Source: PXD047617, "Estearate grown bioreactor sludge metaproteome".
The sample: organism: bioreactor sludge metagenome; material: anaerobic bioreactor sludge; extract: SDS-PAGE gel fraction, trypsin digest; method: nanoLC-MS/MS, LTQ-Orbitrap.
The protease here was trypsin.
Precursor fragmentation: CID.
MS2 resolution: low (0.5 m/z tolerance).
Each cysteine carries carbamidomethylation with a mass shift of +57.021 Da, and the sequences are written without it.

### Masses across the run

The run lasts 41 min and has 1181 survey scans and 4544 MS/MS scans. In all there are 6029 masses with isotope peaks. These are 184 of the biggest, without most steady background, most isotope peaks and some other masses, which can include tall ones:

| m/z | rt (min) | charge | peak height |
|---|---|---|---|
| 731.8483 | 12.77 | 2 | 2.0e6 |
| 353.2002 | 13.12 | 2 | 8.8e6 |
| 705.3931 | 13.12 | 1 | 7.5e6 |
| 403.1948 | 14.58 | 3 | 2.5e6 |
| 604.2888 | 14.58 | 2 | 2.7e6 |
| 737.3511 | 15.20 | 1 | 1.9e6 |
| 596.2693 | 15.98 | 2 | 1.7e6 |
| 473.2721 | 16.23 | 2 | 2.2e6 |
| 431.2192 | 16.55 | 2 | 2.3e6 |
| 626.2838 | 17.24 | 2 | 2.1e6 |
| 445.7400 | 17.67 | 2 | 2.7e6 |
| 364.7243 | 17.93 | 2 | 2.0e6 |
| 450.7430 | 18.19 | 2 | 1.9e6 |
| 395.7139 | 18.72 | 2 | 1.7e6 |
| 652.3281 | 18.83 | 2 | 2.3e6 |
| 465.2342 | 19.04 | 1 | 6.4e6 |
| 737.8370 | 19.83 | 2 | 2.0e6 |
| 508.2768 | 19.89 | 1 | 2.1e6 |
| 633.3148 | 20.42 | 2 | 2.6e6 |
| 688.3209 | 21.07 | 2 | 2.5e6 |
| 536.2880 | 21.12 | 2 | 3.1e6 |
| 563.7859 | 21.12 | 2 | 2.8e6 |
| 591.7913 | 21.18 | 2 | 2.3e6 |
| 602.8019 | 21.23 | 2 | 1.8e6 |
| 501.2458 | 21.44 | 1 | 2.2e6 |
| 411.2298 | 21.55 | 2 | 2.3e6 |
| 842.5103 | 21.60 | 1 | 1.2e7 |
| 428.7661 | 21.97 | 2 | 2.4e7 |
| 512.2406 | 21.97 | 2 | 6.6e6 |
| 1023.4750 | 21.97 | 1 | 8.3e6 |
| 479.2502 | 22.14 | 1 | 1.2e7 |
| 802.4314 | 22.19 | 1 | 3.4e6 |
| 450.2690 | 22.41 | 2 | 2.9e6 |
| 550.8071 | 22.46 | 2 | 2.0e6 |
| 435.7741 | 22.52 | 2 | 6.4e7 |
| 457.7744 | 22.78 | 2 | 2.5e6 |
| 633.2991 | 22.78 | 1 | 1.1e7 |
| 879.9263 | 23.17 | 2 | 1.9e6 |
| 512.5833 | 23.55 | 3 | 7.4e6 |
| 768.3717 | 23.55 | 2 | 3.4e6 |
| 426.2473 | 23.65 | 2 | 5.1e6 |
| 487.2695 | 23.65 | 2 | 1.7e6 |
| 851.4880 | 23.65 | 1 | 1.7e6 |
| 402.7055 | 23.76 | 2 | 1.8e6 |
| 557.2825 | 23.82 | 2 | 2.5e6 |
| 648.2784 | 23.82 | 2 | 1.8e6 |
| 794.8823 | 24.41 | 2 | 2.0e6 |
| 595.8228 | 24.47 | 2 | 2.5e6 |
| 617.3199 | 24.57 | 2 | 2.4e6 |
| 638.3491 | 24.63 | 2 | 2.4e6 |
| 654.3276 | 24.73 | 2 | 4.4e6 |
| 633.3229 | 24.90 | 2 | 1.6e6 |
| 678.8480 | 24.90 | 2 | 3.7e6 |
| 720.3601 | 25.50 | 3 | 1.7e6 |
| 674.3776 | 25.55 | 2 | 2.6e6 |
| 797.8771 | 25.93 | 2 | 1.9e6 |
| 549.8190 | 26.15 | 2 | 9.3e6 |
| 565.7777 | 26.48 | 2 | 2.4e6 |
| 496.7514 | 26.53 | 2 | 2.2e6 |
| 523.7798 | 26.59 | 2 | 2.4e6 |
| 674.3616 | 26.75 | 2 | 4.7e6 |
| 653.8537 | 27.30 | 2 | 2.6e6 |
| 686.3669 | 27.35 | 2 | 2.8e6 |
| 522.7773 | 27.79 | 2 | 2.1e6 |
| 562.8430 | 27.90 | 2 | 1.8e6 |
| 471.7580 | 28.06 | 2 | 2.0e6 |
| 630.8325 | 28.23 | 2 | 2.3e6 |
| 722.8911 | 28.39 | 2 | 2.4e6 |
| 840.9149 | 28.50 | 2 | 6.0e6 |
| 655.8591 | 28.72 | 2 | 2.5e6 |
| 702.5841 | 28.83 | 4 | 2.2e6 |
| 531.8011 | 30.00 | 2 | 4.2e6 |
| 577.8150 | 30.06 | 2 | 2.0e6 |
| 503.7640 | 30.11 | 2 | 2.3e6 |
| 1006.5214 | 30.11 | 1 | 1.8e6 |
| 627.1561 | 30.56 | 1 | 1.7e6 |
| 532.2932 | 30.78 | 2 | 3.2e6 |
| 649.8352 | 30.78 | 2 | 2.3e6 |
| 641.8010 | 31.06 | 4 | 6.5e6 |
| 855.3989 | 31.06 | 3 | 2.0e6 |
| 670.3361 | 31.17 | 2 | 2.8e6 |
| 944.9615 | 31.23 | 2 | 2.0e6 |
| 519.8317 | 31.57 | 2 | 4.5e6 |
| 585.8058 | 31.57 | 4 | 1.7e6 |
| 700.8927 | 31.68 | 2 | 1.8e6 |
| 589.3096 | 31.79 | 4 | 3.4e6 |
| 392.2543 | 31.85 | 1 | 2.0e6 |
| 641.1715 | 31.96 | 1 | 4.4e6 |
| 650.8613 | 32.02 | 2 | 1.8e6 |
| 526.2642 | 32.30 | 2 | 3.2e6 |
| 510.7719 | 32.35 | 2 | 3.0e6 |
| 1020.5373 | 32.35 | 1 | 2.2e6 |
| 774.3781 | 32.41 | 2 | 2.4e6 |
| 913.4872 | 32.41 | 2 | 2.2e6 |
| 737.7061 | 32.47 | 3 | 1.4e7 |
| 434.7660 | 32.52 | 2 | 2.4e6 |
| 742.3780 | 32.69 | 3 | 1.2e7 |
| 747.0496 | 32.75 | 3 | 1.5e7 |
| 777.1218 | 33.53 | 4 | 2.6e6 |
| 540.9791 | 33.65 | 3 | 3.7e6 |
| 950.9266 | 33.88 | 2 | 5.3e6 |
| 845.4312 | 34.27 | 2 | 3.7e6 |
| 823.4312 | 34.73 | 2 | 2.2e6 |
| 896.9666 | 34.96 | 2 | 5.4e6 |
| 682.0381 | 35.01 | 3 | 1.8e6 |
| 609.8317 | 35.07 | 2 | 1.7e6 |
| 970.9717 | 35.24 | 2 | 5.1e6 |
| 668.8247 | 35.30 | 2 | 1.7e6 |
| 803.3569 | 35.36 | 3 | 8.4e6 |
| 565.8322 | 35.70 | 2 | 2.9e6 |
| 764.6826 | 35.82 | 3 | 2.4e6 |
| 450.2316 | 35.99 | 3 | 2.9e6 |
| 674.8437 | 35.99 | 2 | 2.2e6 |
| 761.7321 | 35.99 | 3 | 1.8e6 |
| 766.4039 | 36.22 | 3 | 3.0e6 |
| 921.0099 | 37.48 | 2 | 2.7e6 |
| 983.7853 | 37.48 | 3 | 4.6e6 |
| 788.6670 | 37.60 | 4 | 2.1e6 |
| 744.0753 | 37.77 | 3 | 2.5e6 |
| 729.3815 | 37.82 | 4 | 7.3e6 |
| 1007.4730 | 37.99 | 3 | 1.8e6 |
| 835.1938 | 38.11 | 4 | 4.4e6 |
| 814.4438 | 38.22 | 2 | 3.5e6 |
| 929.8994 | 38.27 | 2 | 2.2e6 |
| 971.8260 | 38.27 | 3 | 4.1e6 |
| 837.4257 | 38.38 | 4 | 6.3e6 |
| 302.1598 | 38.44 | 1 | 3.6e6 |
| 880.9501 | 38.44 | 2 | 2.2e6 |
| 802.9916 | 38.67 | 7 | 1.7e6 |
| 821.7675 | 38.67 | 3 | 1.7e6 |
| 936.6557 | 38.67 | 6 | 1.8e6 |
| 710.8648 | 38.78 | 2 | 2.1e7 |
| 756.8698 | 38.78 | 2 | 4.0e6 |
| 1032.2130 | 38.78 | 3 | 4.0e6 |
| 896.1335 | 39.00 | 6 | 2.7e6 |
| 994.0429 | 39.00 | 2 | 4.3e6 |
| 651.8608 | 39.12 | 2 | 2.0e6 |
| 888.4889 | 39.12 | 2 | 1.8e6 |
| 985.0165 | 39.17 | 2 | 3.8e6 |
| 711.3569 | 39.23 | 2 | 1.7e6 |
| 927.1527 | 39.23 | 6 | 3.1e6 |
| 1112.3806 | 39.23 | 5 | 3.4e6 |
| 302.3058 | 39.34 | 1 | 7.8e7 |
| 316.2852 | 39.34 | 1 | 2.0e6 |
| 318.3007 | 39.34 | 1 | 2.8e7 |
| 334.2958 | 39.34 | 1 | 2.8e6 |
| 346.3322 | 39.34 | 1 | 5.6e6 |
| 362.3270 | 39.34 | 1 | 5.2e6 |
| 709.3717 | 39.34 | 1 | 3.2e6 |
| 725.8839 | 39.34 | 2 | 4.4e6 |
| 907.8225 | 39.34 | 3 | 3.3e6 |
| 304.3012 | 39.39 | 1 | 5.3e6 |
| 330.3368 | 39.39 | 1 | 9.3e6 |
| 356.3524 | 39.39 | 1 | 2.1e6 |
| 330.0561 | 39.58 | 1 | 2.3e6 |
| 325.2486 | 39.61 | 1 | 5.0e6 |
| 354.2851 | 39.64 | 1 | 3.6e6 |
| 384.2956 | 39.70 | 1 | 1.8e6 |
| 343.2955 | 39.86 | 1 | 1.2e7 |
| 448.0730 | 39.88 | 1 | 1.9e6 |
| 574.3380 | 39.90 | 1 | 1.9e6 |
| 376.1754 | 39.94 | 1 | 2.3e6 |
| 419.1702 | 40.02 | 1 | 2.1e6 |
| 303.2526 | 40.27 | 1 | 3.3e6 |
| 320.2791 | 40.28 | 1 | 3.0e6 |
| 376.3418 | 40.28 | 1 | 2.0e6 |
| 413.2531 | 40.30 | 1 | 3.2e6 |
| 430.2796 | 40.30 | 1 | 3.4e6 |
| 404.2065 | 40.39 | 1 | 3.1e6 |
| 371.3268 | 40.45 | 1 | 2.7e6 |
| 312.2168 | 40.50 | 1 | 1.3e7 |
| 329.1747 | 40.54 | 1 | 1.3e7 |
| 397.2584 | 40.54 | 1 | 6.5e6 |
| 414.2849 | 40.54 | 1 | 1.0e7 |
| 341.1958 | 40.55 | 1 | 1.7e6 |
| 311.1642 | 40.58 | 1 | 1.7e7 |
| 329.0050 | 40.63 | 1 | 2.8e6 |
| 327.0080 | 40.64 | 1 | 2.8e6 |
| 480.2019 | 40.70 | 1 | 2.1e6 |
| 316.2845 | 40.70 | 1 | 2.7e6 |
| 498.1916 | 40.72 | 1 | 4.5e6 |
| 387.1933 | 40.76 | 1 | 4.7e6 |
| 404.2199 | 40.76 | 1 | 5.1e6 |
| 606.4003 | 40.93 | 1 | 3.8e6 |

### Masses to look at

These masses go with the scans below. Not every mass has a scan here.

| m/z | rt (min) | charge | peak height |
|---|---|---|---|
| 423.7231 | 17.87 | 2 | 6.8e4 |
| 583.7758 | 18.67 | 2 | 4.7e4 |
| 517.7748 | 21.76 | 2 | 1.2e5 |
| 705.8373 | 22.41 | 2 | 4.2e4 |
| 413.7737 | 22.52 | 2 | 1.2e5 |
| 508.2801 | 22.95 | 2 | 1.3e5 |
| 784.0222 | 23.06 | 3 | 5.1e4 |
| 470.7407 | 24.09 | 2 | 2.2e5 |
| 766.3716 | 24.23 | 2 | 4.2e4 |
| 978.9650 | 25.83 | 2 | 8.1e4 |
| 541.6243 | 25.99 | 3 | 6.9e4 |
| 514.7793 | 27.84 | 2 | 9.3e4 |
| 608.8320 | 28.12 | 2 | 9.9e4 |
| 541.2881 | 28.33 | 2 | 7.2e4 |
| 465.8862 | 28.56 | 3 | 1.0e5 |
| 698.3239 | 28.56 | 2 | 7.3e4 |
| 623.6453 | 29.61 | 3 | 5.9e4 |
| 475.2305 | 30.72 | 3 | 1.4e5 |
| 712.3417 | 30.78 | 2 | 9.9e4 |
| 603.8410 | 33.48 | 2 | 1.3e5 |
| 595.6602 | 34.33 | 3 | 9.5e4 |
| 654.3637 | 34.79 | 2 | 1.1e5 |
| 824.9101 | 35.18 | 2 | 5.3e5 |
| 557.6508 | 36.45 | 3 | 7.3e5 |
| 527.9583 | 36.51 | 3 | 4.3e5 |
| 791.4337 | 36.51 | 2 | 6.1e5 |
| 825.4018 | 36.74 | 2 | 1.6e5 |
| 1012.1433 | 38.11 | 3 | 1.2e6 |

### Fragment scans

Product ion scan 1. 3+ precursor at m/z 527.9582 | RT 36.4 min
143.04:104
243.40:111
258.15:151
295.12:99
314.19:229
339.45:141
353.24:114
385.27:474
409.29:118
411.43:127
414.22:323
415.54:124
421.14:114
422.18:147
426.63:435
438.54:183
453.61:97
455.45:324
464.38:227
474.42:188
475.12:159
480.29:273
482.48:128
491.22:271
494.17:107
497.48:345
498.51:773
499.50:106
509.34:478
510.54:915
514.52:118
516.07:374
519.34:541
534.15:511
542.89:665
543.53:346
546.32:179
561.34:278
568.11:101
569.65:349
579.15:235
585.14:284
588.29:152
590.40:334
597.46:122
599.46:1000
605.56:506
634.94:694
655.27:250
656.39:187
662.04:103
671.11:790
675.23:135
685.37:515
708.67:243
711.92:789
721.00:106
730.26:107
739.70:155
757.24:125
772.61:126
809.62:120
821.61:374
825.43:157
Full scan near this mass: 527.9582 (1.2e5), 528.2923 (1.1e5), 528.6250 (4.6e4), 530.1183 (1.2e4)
Proposed peptide: AAVLAAASGITSAIATGH, high
Ion assignments:
599.46  b14^2
671.11  y15^2
498.51  y5
634.94  b15^2
542.89  b13^2
685.37  b16^2
534.15  b13-H2O^2
385.27  y4
426.63  b5
569.65  y6
497.48  b6
579.15  y13^2
314.19  y3
499.50  y5 M+1

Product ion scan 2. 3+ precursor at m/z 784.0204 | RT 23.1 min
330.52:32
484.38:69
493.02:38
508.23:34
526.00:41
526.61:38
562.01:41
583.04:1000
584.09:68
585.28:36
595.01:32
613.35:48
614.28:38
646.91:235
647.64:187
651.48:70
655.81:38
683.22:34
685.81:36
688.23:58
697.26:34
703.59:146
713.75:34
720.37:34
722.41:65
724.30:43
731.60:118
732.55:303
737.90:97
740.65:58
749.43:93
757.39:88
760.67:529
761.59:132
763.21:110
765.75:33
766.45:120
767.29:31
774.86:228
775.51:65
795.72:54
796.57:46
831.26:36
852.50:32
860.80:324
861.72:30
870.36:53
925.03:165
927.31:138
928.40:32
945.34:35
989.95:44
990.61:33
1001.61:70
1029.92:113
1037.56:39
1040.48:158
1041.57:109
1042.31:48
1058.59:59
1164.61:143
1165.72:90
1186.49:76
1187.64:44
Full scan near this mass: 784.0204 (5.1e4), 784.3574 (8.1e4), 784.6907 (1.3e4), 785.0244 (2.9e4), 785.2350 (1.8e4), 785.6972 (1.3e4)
Proposed peptide: EGGEEEEAGGLKPM[+15.9949]AAEM[+15.9949]VEVR, fairly high
Ion assignments:
583.04  y10^2
760.67  y14^2
860.80  y16^2
646.91  y11^2
925.03  y17^2 or b18^2
1040.48  b11-H2O
703.59  y12^2
1164.61  y10
927.31  b10-H2O
1029.92  b20-H2O^2
1041.57  b11-H2O M+1
1165.72  y10 M+1
1186.49  b12
1058.59  b11
870.36  b9-H2O
613.35  b6-H2O
1187.64  b12 M+1
831.26  b8
945.34  b10
928.40  b10-H2O M+1

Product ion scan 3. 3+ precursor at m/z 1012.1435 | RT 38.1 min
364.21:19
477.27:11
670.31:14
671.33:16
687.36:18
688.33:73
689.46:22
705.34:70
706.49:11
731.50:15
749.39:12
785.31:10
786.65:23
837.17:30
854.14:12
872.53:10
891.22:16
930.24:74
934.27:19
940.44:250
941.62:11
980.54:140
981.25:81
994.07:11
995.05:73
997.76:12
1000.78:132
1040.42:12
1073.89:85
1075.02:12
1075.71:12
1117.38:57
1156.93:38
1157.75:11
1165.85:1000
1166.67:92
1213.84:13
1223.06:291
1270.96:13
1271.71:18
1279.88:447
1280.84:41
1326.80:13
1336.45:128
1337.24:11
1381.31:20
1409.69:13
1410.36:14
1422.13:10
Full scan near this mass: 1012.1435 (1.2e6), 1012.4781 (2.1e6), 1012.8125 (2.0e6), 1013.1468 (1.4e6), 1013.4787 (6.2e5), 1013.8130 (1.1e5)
Proposed peptide: TDFINNPSWTWTTTEQDIGSHSIEVR, high
Ion assignments:
1165.85  y20^2
1279.88  y22^2
1223.06  y21^2
940.44  y24^3
980.54  y17^2 or y9-NH3
1336.45  y23^2
1073.89  y18^2
930.24  y16^2
688.33  b6-NH3
705.34  b6
1117.38  y19^2
837.17  y15^2
786.65  y14^2
689.46  b6-NH3 M+1
1381.31  b24^2
706.49  b6 M+1

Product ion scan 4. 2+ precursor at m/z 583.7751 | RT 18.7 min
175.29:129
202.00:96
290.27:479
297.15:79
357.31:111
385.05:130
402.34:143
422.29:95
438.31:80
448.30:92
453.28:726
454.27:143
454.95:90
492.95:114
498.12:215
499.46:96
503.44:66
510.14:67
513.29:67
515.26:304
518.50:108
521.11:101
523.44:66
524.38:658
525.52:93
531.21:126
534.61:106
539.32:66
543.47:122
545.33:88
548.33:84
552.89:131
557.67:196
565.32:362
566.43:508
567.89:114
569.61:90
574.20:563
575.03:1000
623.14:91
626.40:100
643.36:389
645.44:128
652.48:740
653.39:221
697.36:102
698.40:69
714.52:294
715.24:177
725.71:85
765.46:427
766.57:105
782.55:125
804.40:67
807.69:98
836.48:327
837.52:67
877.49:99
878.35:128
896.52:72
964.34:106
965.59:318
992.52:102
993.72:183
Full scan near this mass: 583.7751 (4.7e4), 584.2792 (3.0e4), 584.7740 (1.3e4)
Proposed peptide: SNEALQAYDR, high
Ion assignments:
575.03  prec-H2O^2
652.48  y5
453.28  y3
524.38  y4
290.27  y2
765.46  y6
643.36  b6
836.48  y7
965.59  y8
515.26  b5
714.52  b7
653.39  y5 M+1
454.27  y3 M+1
402.34  b4
175.29  y1
766.57  y6 M+1
697.36  b7-NH3
992.52  b9
626.40  b6-NH3
877.49  b8
202.00  b2
525.52  y4 M+1
837.52  y7 M+1

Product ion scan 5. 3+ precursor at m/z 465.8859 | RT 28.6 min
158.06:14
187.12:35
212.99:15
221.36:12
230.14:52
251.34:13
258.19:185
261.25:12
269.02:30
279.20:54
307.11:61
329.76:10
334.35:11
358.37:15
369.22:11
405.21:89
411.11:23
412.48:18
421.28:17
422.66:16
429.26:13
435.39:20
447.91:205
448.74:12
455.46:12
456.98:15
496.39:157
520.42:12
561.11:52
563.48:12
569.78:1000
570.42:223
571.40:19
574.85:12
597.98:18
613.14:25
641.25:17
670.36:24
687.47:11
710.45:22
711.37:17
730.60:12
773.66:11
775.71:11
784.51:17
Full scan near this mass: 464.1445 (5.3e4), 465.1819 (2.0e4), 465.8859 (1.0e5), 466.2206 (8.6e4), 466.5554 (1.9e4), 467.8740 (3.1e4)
Proposed peptide: AWFFADTSGTHR, high
Ion assignments:
569.78  y10^2
258.19  b2
496.39  y9^2
405.21  b3
279.20  y5^2
230.14  a2
411.11  b7-H2O^2

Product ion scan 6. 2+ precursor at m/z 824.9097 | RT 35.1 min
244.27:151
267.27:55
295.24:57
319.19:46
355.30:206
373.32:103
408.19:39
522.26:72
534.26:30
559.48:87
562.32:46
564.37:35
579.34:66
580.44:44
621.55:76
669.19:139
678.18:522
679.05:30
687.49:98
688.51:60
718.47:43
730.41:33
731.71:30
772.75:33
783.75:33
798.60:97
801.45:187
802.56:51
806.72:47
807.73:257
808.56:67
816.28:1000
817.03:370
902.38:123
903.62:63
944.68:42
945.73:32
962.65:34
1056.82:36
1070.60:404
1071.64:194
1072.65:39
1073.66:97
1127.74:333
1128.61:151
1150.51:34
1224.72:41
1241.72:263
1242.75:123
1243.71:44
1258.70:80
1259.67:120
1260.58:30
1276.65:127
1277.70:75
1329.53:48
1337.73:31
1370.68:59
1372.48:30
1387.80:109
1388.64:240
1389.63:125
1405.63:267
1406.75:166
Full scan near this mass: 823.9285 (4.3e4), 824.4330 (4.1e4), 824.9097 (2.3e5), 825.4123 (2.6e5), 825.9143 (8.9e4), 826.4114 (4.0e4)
Proposed peptide: FFLNGPATNGAWEPK, high
Ion assignments:
816.28  prec-H2O^2
678.18  y13^2
1070.60  y10
1127.74  y11
1405.63  b13
1241.72  y12
1388.64  b13-NH3
355.30  y3-H2O
1071.64  y10 M+1
801.45  y7
1406.75  b13 M+1
1128.61  y11 M+1
244.27  y2
1276.65  b12
1389.63  b13-NH3 M+1
1242.75  y12 M+1
902.38  y8
1259.67  b12-NH3
1387.80  b13-H2O
373.32  y3
687.49  y6
1073.66  b11-NH3
559.48  y4
1258.70  b12-H2O
621.55  y12^2
1277.70  b12 M+1
522.26  b4
579.34  b5
295.24  b2
267.27  a2
802.56  y7 M+1
562.32  b5-NH3
944.68  b9-H2O
1224.72  y12-NH3
408.19  b3
564.37  y11^2
962.65  b9
730.41  b7-NH3
945.73  b9-H2O M+1
1337.73  y13-NH3
1260.58  b12-NH3 M+1

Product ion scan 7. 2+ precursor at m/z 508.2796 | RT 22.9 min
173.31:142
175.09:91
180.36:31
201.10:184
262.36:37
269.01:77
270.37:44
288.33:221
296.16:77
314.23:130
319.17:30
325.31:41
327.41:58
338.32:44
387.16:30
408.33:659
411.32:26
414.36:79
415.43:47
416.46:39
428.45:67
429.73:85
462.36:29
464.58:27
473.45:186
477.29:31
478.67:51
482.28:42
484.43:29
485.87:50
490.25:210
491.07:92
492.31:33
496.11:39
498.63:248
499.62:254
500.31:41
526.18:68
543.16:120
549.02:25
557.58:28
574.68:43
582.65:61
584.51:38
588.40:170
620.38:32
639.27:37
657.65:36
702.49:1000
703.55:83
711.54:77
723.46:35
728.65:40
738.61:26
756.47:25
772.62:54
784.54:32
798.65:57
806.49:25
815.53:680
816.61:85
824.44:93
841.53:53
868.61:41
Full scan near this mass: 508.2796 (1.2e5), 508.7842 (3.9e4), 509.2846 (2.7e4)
Proposed peptide: SLINDGQLR, high
Ion assignments:
702.49  y6
815.53  y7
408.33  y7^2
499.62  prec-H2O^2
288.33  y2
473.45  y4
201.10  b2
588.40  y5
173.31  a2
314.23  b3
543.16  b5
824.44  b8-NH3
175.09  y1
816.61  y7 M+1
703.55  y6 M+1
428.45  b4
841.53  b8
411.32  b4-NH3

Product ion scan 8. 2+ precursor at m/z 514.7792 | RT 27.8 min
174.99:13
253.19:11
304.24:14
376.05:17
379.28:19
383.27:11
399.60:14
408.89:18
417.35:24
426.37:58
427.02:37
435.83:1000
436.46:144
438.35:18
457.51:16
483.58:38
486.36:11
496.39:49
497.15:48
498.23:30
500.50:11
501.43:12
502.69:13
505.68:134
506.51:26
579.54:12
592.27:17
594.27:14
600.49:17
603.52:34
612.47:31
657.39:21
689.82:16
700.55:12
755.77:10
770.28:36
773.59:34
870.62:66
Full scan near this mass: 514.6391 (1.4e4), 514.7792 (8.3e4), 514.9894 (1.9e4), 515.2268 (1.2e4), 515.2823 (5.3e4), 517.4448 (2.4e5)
Proposed peptide: ASPGLWIER, high
Ion assignments:
435.83  y7^2
505.68  prec-H2O^2
870.62  y7
426.37  b5
427.02  y7-H2O^2
603.52  y4
773.59  y6
612.47  b6
417.35  y3

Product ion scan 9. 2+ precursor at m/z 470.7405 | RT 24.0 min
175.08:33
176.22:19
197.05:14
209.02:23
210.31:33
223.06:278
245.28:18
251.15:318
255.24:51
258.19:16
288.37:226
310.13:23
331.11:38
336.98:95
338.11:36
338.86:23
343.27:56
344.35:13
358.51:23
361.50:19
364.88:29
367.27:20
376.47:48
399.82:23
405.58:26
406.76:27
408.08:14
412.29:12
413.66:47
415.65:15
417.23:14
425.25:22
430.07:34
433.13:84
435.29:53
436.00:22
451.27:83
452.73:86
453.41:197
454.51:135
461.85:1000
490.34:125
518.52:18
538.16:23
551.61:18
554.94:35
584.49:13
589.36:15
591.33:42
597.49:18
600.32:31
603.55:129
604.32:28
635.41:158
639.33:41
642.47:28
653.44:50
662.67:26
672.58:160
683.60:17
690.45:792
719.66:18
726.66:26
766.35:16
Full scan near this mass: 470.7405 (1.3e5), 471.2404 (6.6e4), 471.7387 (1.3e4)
Proposed peptide: SYSLSDIR, fairly high
Ion assignments:
461.85  prec-H2O^2
690.45  y6
251.15  b2
223.06  a2
288.37  y2
672.58  y6-H2O
635.41  b6-H2O
603.55  y5
490.34  y4
336.98  y6-H2O^2
433.13  b4-H2O
451.27  b4
653.44  b6
175.08  y1
310.13  a3

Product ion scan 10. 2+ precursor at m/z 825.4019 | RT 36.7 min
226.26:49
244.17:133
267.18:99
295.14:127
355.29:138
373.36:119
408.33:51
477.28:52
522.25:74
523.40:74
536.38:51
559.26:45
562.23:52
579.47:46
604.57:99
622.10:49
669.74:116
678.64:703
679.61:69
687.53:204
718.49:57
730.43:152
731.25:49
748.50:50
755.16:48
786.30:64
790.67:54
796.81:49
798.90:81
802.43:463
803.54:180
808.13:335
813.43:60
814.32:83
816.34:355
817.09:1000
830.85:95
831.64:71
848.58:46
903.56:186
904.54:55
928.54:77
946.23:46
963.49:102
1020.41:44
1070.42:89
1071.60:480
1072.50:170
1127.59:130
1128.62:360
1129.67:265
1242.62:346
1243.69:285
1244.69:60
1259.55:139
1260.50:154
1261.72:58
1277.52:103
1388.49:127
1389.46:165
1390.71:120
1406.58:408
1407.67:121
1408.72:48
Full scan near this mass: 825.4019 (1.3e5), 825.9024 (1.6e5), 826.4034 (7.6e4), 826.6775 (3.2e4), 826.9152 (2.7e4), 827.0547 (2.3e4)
Against scan 6, this peptide measures about 0.98 Da heavier. Recurring here: that scan's b3, b4, b5, y2, y3, y4, y6 and y13^2.
Proposed peptide: FFLNGPATN[+0.9840]GAWEPK, high
Ion assignments:
678.64  y13^2
1071.60  y10
802.43  y7
1406.58  b13
1128.62  y11
816.34  prec-H2O^2
1242.62  y12
1243.69  y12 M+1
1129.67  y11 M+1
687.53  y6
903.56  y8
803.54  y7 M+1
1072.50  y10 M+1
730.43  b7-NH3
1259.55  b12-H2O
355.29  y3-H2O
244.17  y2
295.14  b2
1407.67  b13 M+1
373.36  y3
1277.52  b12
963.49  b9
267.18  a2
522.25  b4
904.54  y8 M+1
562.23  b5-NH3
408.33  b3
536.38  y10^2
226.26  y2-H2O
731.25  b7-NH3 M+1
579.47  b5
848.58  b8
559.26  y4
1020.41  b10

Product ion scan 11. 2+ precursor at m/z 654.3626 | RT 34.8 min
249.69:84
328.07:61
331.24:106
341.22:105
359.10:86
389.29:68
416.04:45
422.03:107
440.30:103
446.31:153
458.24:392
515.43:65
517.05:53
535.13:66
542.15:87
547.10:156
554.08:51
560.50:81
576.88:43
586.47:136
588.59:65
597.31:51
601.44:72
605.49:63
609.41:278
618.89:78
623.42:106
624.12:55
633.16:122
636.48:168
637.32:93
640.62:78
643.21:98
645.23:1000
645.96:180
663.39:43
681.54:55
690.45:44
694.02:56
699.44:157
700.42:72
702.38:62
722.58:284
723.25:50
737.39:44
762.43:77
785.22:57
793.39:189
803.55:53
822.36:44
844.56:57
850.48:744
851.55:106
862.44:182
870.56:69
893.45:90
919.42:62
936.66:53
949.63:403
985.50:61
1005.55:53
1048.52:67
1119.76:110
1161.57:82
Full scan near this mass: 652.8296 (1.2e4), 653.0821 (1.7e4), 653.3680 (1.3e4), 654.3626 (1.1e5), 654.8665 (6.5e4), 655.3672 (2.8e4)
Proposed peptide: TSGLVGAIYGEIK, high
Ion assignments:
645.23  prec-H2O^2
850.48  y8
949.63  y9
458.24  b5
722.58  y6
609.41  y5
793.39  y7
862.44  b9
699.44  b8
446.31  y4
586.47  b7
1119.76  y11
331.24  a4
851.55  y8 M+1
341.22  b4-H2O
440.30  b5-H2O
359.10  b4
1161.57  b12
560.50  y11^2
700.42  b8 M+1
389.29  y3
1048.52  b11
515.43  b6
919.42  b10
844.56  b9-H2O
681.54  b8-H2O

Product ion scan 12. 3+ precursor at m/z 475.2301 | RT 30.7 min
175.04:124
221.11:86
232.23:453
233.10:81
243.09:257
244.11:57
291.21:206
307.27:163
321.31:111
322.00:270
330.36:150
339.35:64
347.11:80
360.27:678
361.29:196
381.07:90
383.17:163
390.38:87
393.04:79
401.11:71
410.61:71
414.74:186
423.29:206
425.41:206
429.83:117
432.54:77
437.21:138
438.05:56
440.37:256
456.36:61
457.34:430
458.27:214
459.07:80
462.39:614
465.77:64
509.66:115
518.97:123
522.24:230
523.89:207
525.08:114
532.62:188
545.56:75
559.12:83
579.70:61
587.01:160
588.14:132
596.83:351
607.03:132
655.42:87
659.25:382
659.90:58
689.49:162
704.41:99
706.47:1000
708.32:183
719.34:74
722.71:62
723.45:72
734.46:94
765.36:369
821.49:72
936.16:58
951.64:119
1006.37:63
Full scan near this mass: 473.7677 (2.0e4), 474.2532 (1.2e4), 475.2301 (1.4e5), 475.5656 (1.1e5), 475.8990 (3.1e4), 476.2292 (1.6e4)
Proposed peptide: DKDGYWWIQGR, fairly high
Ion assignments:
360.27  y3
232.23  y2
659.25  y5
765.36  b6
596.83  b9^2
523.89  b8-H2O^2
423.29  y6^2
361.29  y3 M+1
383.17  b6^2
330.36  y5^2
437.21  y10^3
175.04  y1
951.64  b7
456.36  y4-NH3

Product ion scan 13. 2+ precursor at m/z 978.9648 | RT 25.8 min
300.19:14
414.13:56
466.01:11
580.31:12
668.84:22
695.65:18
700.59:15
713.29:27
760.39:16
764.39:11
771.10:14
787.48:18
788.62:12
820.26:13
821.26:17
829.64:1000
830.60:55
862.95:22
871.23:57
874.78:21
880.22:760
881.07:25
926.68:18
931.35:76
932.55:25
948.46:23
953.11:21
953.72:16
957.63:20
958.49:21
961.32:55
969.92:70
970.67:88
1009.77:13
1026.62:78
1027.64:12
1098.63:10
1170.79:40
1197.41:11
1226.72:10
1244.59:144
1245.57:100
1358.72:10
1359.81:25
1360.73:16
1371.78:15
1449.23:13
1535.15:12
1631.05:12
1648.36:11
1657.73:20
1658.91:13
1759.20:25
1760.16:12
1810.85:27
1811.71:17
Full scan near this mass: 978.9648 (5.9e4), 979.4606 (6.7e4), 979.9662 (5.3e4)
Proposed peptide: VVTPSNDPTDGSSNYLYK, high
Ion assignments:
829.64  y15^2
880.22  y16^2
1244.59  y11
1245.57  y11 M+1
1026.62  b10
931.35  y8
871.23  y16-H2O^2
1170.79  b12
713.29  b7
1810.85  b17
1359.81  y12
874.78  y7
1811.71  b17 M+1
1360.73  y12 M+1
1371.78  b14
1027.64  b10 M+1

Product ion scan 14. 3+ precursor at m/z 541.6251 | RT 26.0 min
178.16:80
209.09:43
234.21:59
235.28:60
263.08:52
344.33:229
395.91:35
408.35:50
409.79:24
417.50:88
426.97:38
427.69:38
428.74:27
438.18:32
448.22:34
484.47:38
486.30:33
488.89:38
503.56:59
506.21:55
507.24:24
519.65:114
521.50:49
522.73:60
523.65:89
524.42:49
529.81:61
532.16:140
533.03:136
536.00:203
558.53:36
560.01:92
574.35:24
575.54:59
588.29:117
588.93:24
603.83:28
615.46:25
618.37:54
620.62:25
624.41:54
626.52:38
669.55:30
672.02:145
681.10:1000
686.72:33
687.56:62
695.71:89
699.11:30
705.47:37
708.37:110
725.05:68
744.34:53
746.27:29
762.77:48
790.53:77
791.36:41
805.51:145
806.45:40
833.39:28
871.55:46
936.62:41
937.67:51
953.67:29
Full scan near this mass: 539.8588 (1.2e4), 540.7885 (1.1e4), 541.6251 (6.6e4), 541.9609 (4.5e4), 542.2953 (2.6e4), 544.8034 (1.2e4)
Proposed peptide: VYLELSKDGAVVDSK, high
Ion assignments:
681.10  y13^2
536.00  prec-H2O^3
672.02  y13-H2O^2
588.29  b11^2
560.01  y11^2
695.71  b13^2
417.50  b7^2
790.53  y8
234.21  y2
624.41  y12^2
263.08  b2
791.36  y8 M+1
705.47  b6
395.91  y8^2
448.22  y4
833.39  b7

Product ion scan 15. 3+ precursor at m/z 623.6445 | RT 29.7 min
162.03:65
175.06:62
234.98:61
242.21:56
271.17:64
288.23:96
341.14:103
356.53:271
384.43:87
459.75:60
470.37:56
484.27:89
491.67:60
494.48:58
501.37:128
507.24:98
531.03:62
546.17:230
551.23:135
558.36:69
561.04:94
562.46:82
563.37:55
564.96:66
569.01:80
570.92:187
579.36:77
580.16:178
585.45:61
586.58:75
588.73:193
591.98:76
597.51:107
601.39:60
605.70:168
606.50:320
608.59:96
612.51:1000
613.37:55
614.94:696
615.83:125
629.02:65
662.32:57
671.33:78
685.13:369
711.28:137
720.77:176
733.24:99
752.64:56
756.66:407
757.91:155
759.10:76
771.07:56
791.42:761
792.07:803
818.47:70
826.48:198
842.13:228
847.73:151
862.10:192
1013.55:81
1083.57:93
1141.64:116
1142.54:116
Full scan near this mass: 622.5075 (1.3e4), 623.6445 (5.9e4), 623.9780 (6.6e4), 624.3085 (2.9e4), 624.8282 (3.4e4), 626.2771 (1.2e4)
Proposed peptide: WTAAAIDADKDPIYYR, high
Ion assignments:
791.42  y14^2
685.13  y11^2 or b13^2
842.13  y15^2
826.48  y6
570.92  y9^2 or b11-H2O^2
580.16  b11^2
720.77  y12^2
501.37  y3 or b5
341.14  b3-H2O
288.23  b2
484.27  y3-NH3 or b5-NH3
175.06  y1

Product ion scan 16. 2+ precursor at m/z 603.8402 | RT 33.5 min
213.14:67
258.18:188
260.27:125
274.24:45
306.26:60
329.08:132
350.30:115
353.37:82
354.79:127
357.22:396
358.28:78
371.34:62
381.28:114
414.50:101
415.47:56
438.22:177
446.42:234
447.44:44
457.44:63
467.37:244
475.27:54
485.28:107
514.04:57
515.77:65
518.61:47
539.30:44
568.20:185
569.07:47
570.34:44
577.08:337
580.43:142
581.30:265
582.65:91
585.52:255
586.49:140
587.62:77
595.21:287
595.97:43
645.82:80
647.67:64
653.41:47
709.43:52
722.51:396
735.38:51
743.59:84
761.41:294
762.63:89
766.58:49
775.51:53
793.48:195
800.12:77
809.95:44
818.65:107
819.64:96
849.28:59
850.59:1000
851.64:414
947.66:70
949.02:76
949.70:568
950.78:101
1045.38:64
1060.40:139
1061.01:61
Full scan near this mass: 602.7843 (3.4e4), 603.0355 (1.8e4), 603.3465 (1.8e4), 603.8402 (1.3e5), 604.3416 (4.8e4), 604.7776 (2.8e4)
Against scan 11, this peptide measures about 101.04 Da lighter. The peaks in common include scan 11's y4, y6, y7, y8 and y9. Moved by the same mass: scan 11's b4 to 258.18 (b3 here), b5 to 357.22 (b4 here), b6 to 414.50 (b5 here), b7 to 485.28 (b6 here), b9 to 761.41 (b8 here).
Proposed peptide: SGLVGAIYGEIK, high
Ion assignments:
850.59  y8
949.70  y9
851.64  y8 M+1
722.51  y6
357.22  b4
761.41  b8
595.21  prec-H2O^2
467.37  b6-H2O
446.42  y4
793.48  y7
258.18  b3
580.43  b7-H2O
1060.40  b11
260.27  y2
818.65  b9
485.28  b6
950.78  y9 M+1
414.50  b5
743.59  b8-H2O
358.28  b4 M+1
947.66  b10
457.44  a6
371.34  y3-H2O
775.51  y7-H2O
447.44  y4 M+1

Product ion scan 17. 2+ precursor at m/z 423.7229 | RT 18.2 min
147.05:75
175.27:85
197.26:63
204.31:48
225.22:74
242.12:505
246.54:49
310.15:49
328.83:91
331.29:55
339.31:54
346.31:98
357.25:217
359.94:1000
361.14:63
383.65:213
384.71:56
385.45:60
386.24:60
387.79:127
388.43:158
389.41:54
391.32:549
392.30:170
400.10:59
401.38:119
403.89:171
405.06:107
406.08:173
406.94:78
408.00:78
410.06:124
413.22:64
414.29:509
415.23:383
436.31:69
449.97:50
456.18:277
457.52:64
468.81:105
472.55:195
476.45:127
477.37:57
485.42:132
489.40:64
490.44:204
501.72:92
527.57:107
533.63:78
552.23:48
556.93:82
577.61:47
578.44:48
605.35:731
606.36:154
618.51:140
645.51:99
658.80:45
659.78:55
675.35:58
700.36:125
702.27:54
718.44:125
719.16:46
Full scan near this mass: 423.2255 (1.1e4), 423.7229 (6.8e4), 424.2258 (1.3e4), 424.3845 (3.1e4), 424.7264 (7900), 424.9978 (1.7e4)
Proposed peptide: AGLDVPM[+15.9949]K, fairly high
Ion assignments:
359.94  y6^2
605.35  y5
391.32  y3
414.29  prec-H2O^2
242.12  b3
456.18  b5
357.25  b4
490.44  y4
392.30  y3 M+1
388.43  y7^2
606.36  y5 M+1
700.36  b7
718.44  y6
147.05  y1
339.31  b4-H2O

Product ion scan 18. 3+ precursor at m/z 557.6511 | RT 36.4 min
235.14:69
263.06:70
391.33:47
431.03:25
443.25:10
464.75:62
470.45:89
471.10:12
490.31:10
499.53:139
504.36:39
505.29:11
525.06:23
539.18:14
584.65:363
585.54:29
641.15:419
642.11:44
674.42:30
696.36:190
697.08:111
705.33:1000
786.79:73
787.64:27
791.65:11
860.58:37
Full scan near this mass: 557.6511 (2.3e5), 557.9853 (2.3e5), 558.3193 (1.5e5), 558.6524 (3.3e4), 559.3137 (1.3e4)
Proposed peptide: VYQIGLHPLTNFLR, fairly high
Ion assignments:
705.33  y12^2
641.15  y11^2
584.65  y10^2
696.36  y12-NH3^2 or y12-H2O^2
499.53  y8^2
470.45  y12^3
786.79  y13^2
263.06  b2
235.14  a2
391.33  b3
504.36  b4
860.58  y7
674.42  b6
431.03  y7^2
505.29  b4 M+1

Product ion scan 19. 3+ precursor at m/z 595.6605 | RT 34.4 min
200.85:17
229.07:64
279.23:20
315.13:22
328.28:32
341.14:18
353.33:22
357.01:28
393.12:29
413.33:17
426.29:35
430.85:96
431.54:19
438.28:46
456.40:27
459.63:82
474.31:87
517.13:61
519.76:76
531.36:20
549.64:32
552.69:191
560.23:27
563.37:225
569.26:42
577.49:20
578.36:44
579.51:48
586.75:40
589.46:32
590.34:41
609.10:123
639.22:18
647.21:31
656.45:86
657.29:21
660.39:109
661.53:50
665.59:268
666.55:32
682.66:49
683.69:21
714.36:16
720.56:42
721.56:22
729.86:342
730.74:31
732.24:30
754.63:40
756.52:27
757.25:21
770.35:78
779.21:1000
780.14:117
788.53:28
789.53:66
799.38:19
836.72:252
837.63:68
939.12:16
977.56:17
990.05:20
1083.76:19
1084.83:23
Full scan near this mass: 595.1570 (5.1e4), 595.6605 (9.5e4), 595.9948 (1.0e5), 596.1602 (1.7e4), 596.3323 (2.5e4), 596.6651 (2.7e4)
Proposed peptide: LDVQLIADKEADDLVK, high
Ion assignments:
779.21  y14^2
729.86  y13^2
665.59  y12^2
836.72  y15^2
563.37  b10^2
552.69  y10^2
609.10  y11^2
660.39  y6
474.31  y4
656.45  b12^2 or y12-H2O^2
459.63  y8^2
789.53  y7
661.53  y6 M+1
569.26  b5
328.28  b3
589.46  y5

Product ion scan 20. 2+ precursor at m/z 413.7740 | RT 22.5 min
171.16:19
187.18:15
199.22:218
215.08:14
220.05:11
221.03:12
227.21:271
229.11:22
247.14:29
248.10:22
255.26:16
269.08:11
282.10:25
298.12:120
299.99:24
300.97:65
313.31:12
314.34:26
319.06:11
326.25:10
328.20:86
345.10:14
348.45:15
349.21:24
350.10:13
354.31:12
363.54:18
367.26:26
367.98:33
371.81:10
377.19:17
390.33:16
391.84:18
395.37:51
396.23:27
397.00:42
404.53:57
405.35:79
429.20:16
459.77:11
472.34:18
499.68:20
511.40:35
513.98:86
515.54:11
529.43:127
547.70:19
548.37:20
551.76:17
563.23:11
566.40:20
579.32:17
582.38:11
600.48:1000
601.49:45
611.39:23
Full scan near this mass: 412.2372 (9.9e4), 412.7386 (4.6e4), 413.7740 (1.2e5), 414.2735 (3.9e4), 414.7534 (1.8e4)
Proposed peptide: LLAPIATK, fairly high
Ion assignments:
600.48  y6
227.21  b2
199.22  a2
529.43  y5
298.12  b3
395.37  b4
601.49  y6 M+1
511.40  y5-H2O

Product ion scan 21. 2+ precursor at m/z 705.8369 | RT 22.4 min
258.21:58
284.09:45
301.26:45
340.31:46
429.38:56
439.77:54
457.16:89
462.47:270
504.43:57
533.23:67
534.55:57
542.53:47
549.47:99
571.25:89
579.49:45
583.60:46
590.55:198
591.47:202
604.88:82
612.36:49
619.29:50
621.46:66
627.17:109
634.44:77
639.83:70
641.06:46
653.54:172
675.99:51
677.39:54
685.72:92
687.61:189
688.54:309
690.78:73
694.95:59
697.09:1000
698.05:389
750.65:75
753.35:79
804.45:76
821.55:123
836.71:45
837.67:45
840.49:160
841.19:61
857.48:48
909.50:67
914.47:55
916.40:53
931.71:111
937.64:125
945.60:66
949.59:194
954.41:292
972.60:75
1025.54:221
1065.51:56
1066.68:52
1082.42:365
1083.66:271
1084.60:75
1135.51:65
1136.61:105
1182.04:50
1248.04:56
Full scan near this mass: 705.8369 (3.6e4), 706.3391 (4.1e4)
Proposed peptide: GTAVGANSYQWEK, high
Ion assignments:
697.09  prec-H2O^2
1082.42  y9
954.41  y7
462.47  y3
1025.54  y8
591.47  y10^2
590.55  y4
949.59  b10
840.49  y6
821.55  b9
627.17  y11^2
457.16  b6
571.25  b7
753.35  y5
804.45  b9-NH3
1135.51  b11
258.21  y2-H2O
429.38  a6
1065.51  y9-NH3
677.39  y12^2
301.26  a4

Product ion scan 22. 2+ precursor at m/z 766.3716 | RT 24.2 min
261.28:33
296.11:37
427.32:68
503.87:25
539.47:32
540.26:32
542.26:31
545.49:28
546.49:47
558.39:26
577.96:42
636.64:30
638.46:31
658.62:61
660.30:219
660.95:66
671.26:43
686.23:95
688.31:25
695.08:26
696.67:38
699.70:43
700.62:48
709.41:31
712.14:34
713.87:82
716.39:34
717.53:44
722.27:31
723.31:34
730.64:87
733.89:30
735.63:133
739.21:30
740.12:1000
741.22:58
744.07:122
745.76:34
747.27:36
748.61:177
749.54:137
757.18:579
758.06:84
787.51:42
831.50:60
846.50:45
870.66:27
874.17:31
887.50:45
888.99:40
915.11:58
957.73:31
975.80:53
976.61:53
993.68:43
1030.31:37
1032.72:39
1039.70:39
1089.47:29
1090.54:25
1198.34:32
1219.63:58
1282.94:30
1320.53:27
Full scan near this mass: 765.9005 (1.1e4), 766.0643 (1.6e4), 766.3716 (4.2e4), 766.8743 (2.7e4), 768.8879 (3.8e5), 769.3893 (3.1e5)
Proposed peptide: LVTEGGTSTFSNYR, fairly high
Ion assignments:
757.18  prec-H2O^2
660.30  y12^2
686.23  y5
658.62  b7
846.50  b9
717.53  a8
993.68  b10
787.51  y6
1032.72  y9
957.73  y8-H2O

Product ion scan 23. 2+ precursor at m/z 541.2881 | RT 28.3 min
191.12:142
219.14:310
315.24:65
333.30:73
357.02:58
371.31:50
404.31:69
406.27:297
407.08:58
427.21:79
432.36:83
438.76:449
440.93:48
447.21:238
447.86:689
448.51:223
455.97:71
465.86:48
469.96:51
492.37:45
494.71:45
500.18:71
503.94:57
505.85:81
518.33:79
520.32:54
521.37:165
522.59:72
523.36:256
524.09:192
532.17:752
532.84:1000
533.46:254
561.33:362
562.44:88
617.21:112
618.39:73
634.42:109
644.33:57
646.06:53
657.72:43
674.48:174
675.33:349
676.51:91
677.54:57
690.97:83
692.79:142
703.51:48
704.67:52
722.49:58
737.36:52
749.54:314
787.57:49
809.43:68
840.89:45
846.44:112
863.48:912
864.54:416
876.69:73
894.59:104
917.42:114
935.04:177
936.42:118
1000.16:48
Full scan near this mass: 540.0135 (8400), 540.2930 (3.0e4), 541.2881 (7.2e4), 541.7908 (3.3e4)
Proposed peptide: FANGMLSTLK, high
Ion assignments:
863.48  y8
532.17  prec-H2O^2
864.54  y8 M+1
561.33  y5
749.54  y7
219.14  b2
448.51  y4
674.48  y6-H2O
521.37  b5
191.12  a2
917.42  b9-H2O or y9-NH3
617.21  b6-NH3
846.44  y8-NH3
634.42  b6
562.44  y5 M+1
432.36  y8^2
333.30  b3
315.24  b3-H2O

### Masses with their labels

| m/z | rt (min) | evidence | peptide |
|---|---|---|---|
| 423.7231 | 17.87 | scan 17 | AGLDVPM[+15.9949]K |
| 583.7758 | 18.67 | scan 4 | SNEALQAYDR |
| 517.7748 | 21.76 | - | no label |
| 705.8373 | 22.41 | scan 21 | GTAVGANSYQWEK |
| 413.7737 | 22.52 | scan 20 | LLAPIATK |
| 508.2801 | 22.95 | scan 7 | SLINDGQLR |
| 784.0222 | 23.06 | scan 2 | EGGEEEEAGGLKPM[+15.9949]AAEM[+15.9949]VEVR |
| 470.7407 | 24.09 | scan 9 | SYSLSDIR |
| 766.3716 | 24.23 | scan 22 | LVTEGGTSTFSNYR |
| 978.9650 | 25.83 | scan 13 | VVTPSNDPTDGSSNYLYK |
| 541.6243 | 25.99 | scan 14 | VYLELSKDGAVVDSK |
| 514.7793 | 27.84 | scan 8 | ASPGLWIER |
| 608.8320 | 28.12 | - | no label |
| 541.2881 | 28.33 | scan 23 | FANGMLSTLK |
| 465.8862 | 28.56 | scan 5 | AWFFADTSGTHR |
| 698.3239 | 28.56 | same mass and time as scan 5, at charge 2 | AWFFADTSGTHR |
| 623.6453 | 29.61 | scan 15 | WTAAAIDADKDPIYYR |
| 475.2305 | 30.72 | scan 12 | DKDGYWWIQGR |
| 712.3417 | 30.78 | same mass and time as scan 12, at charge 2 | DKDGYWWIQGR |
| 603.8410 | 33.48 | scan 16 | SGLVGAIYGEIK |
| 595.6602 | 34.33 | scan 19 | LDVQLIADKEADDLVK |
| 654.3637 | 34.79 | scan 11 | TSGLVGAIYGEIK |
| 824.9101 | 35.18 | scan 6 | FFLNGPATNGAWEPK |
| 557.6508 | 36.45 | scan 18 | VYQIGLHPLTNFLR |
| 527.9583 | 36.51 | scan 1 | AAVLAAASGITSAIATGH |
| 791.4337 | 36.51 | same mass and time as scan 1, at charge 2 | AAVLAAASGITSAIATGH |
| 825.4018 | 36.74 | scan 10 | FFLNGPATN[+0.9840]GAWEPK |
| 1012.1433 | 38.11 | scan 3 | TDFINNPSWTWTTTEQDIGSHSIEVR |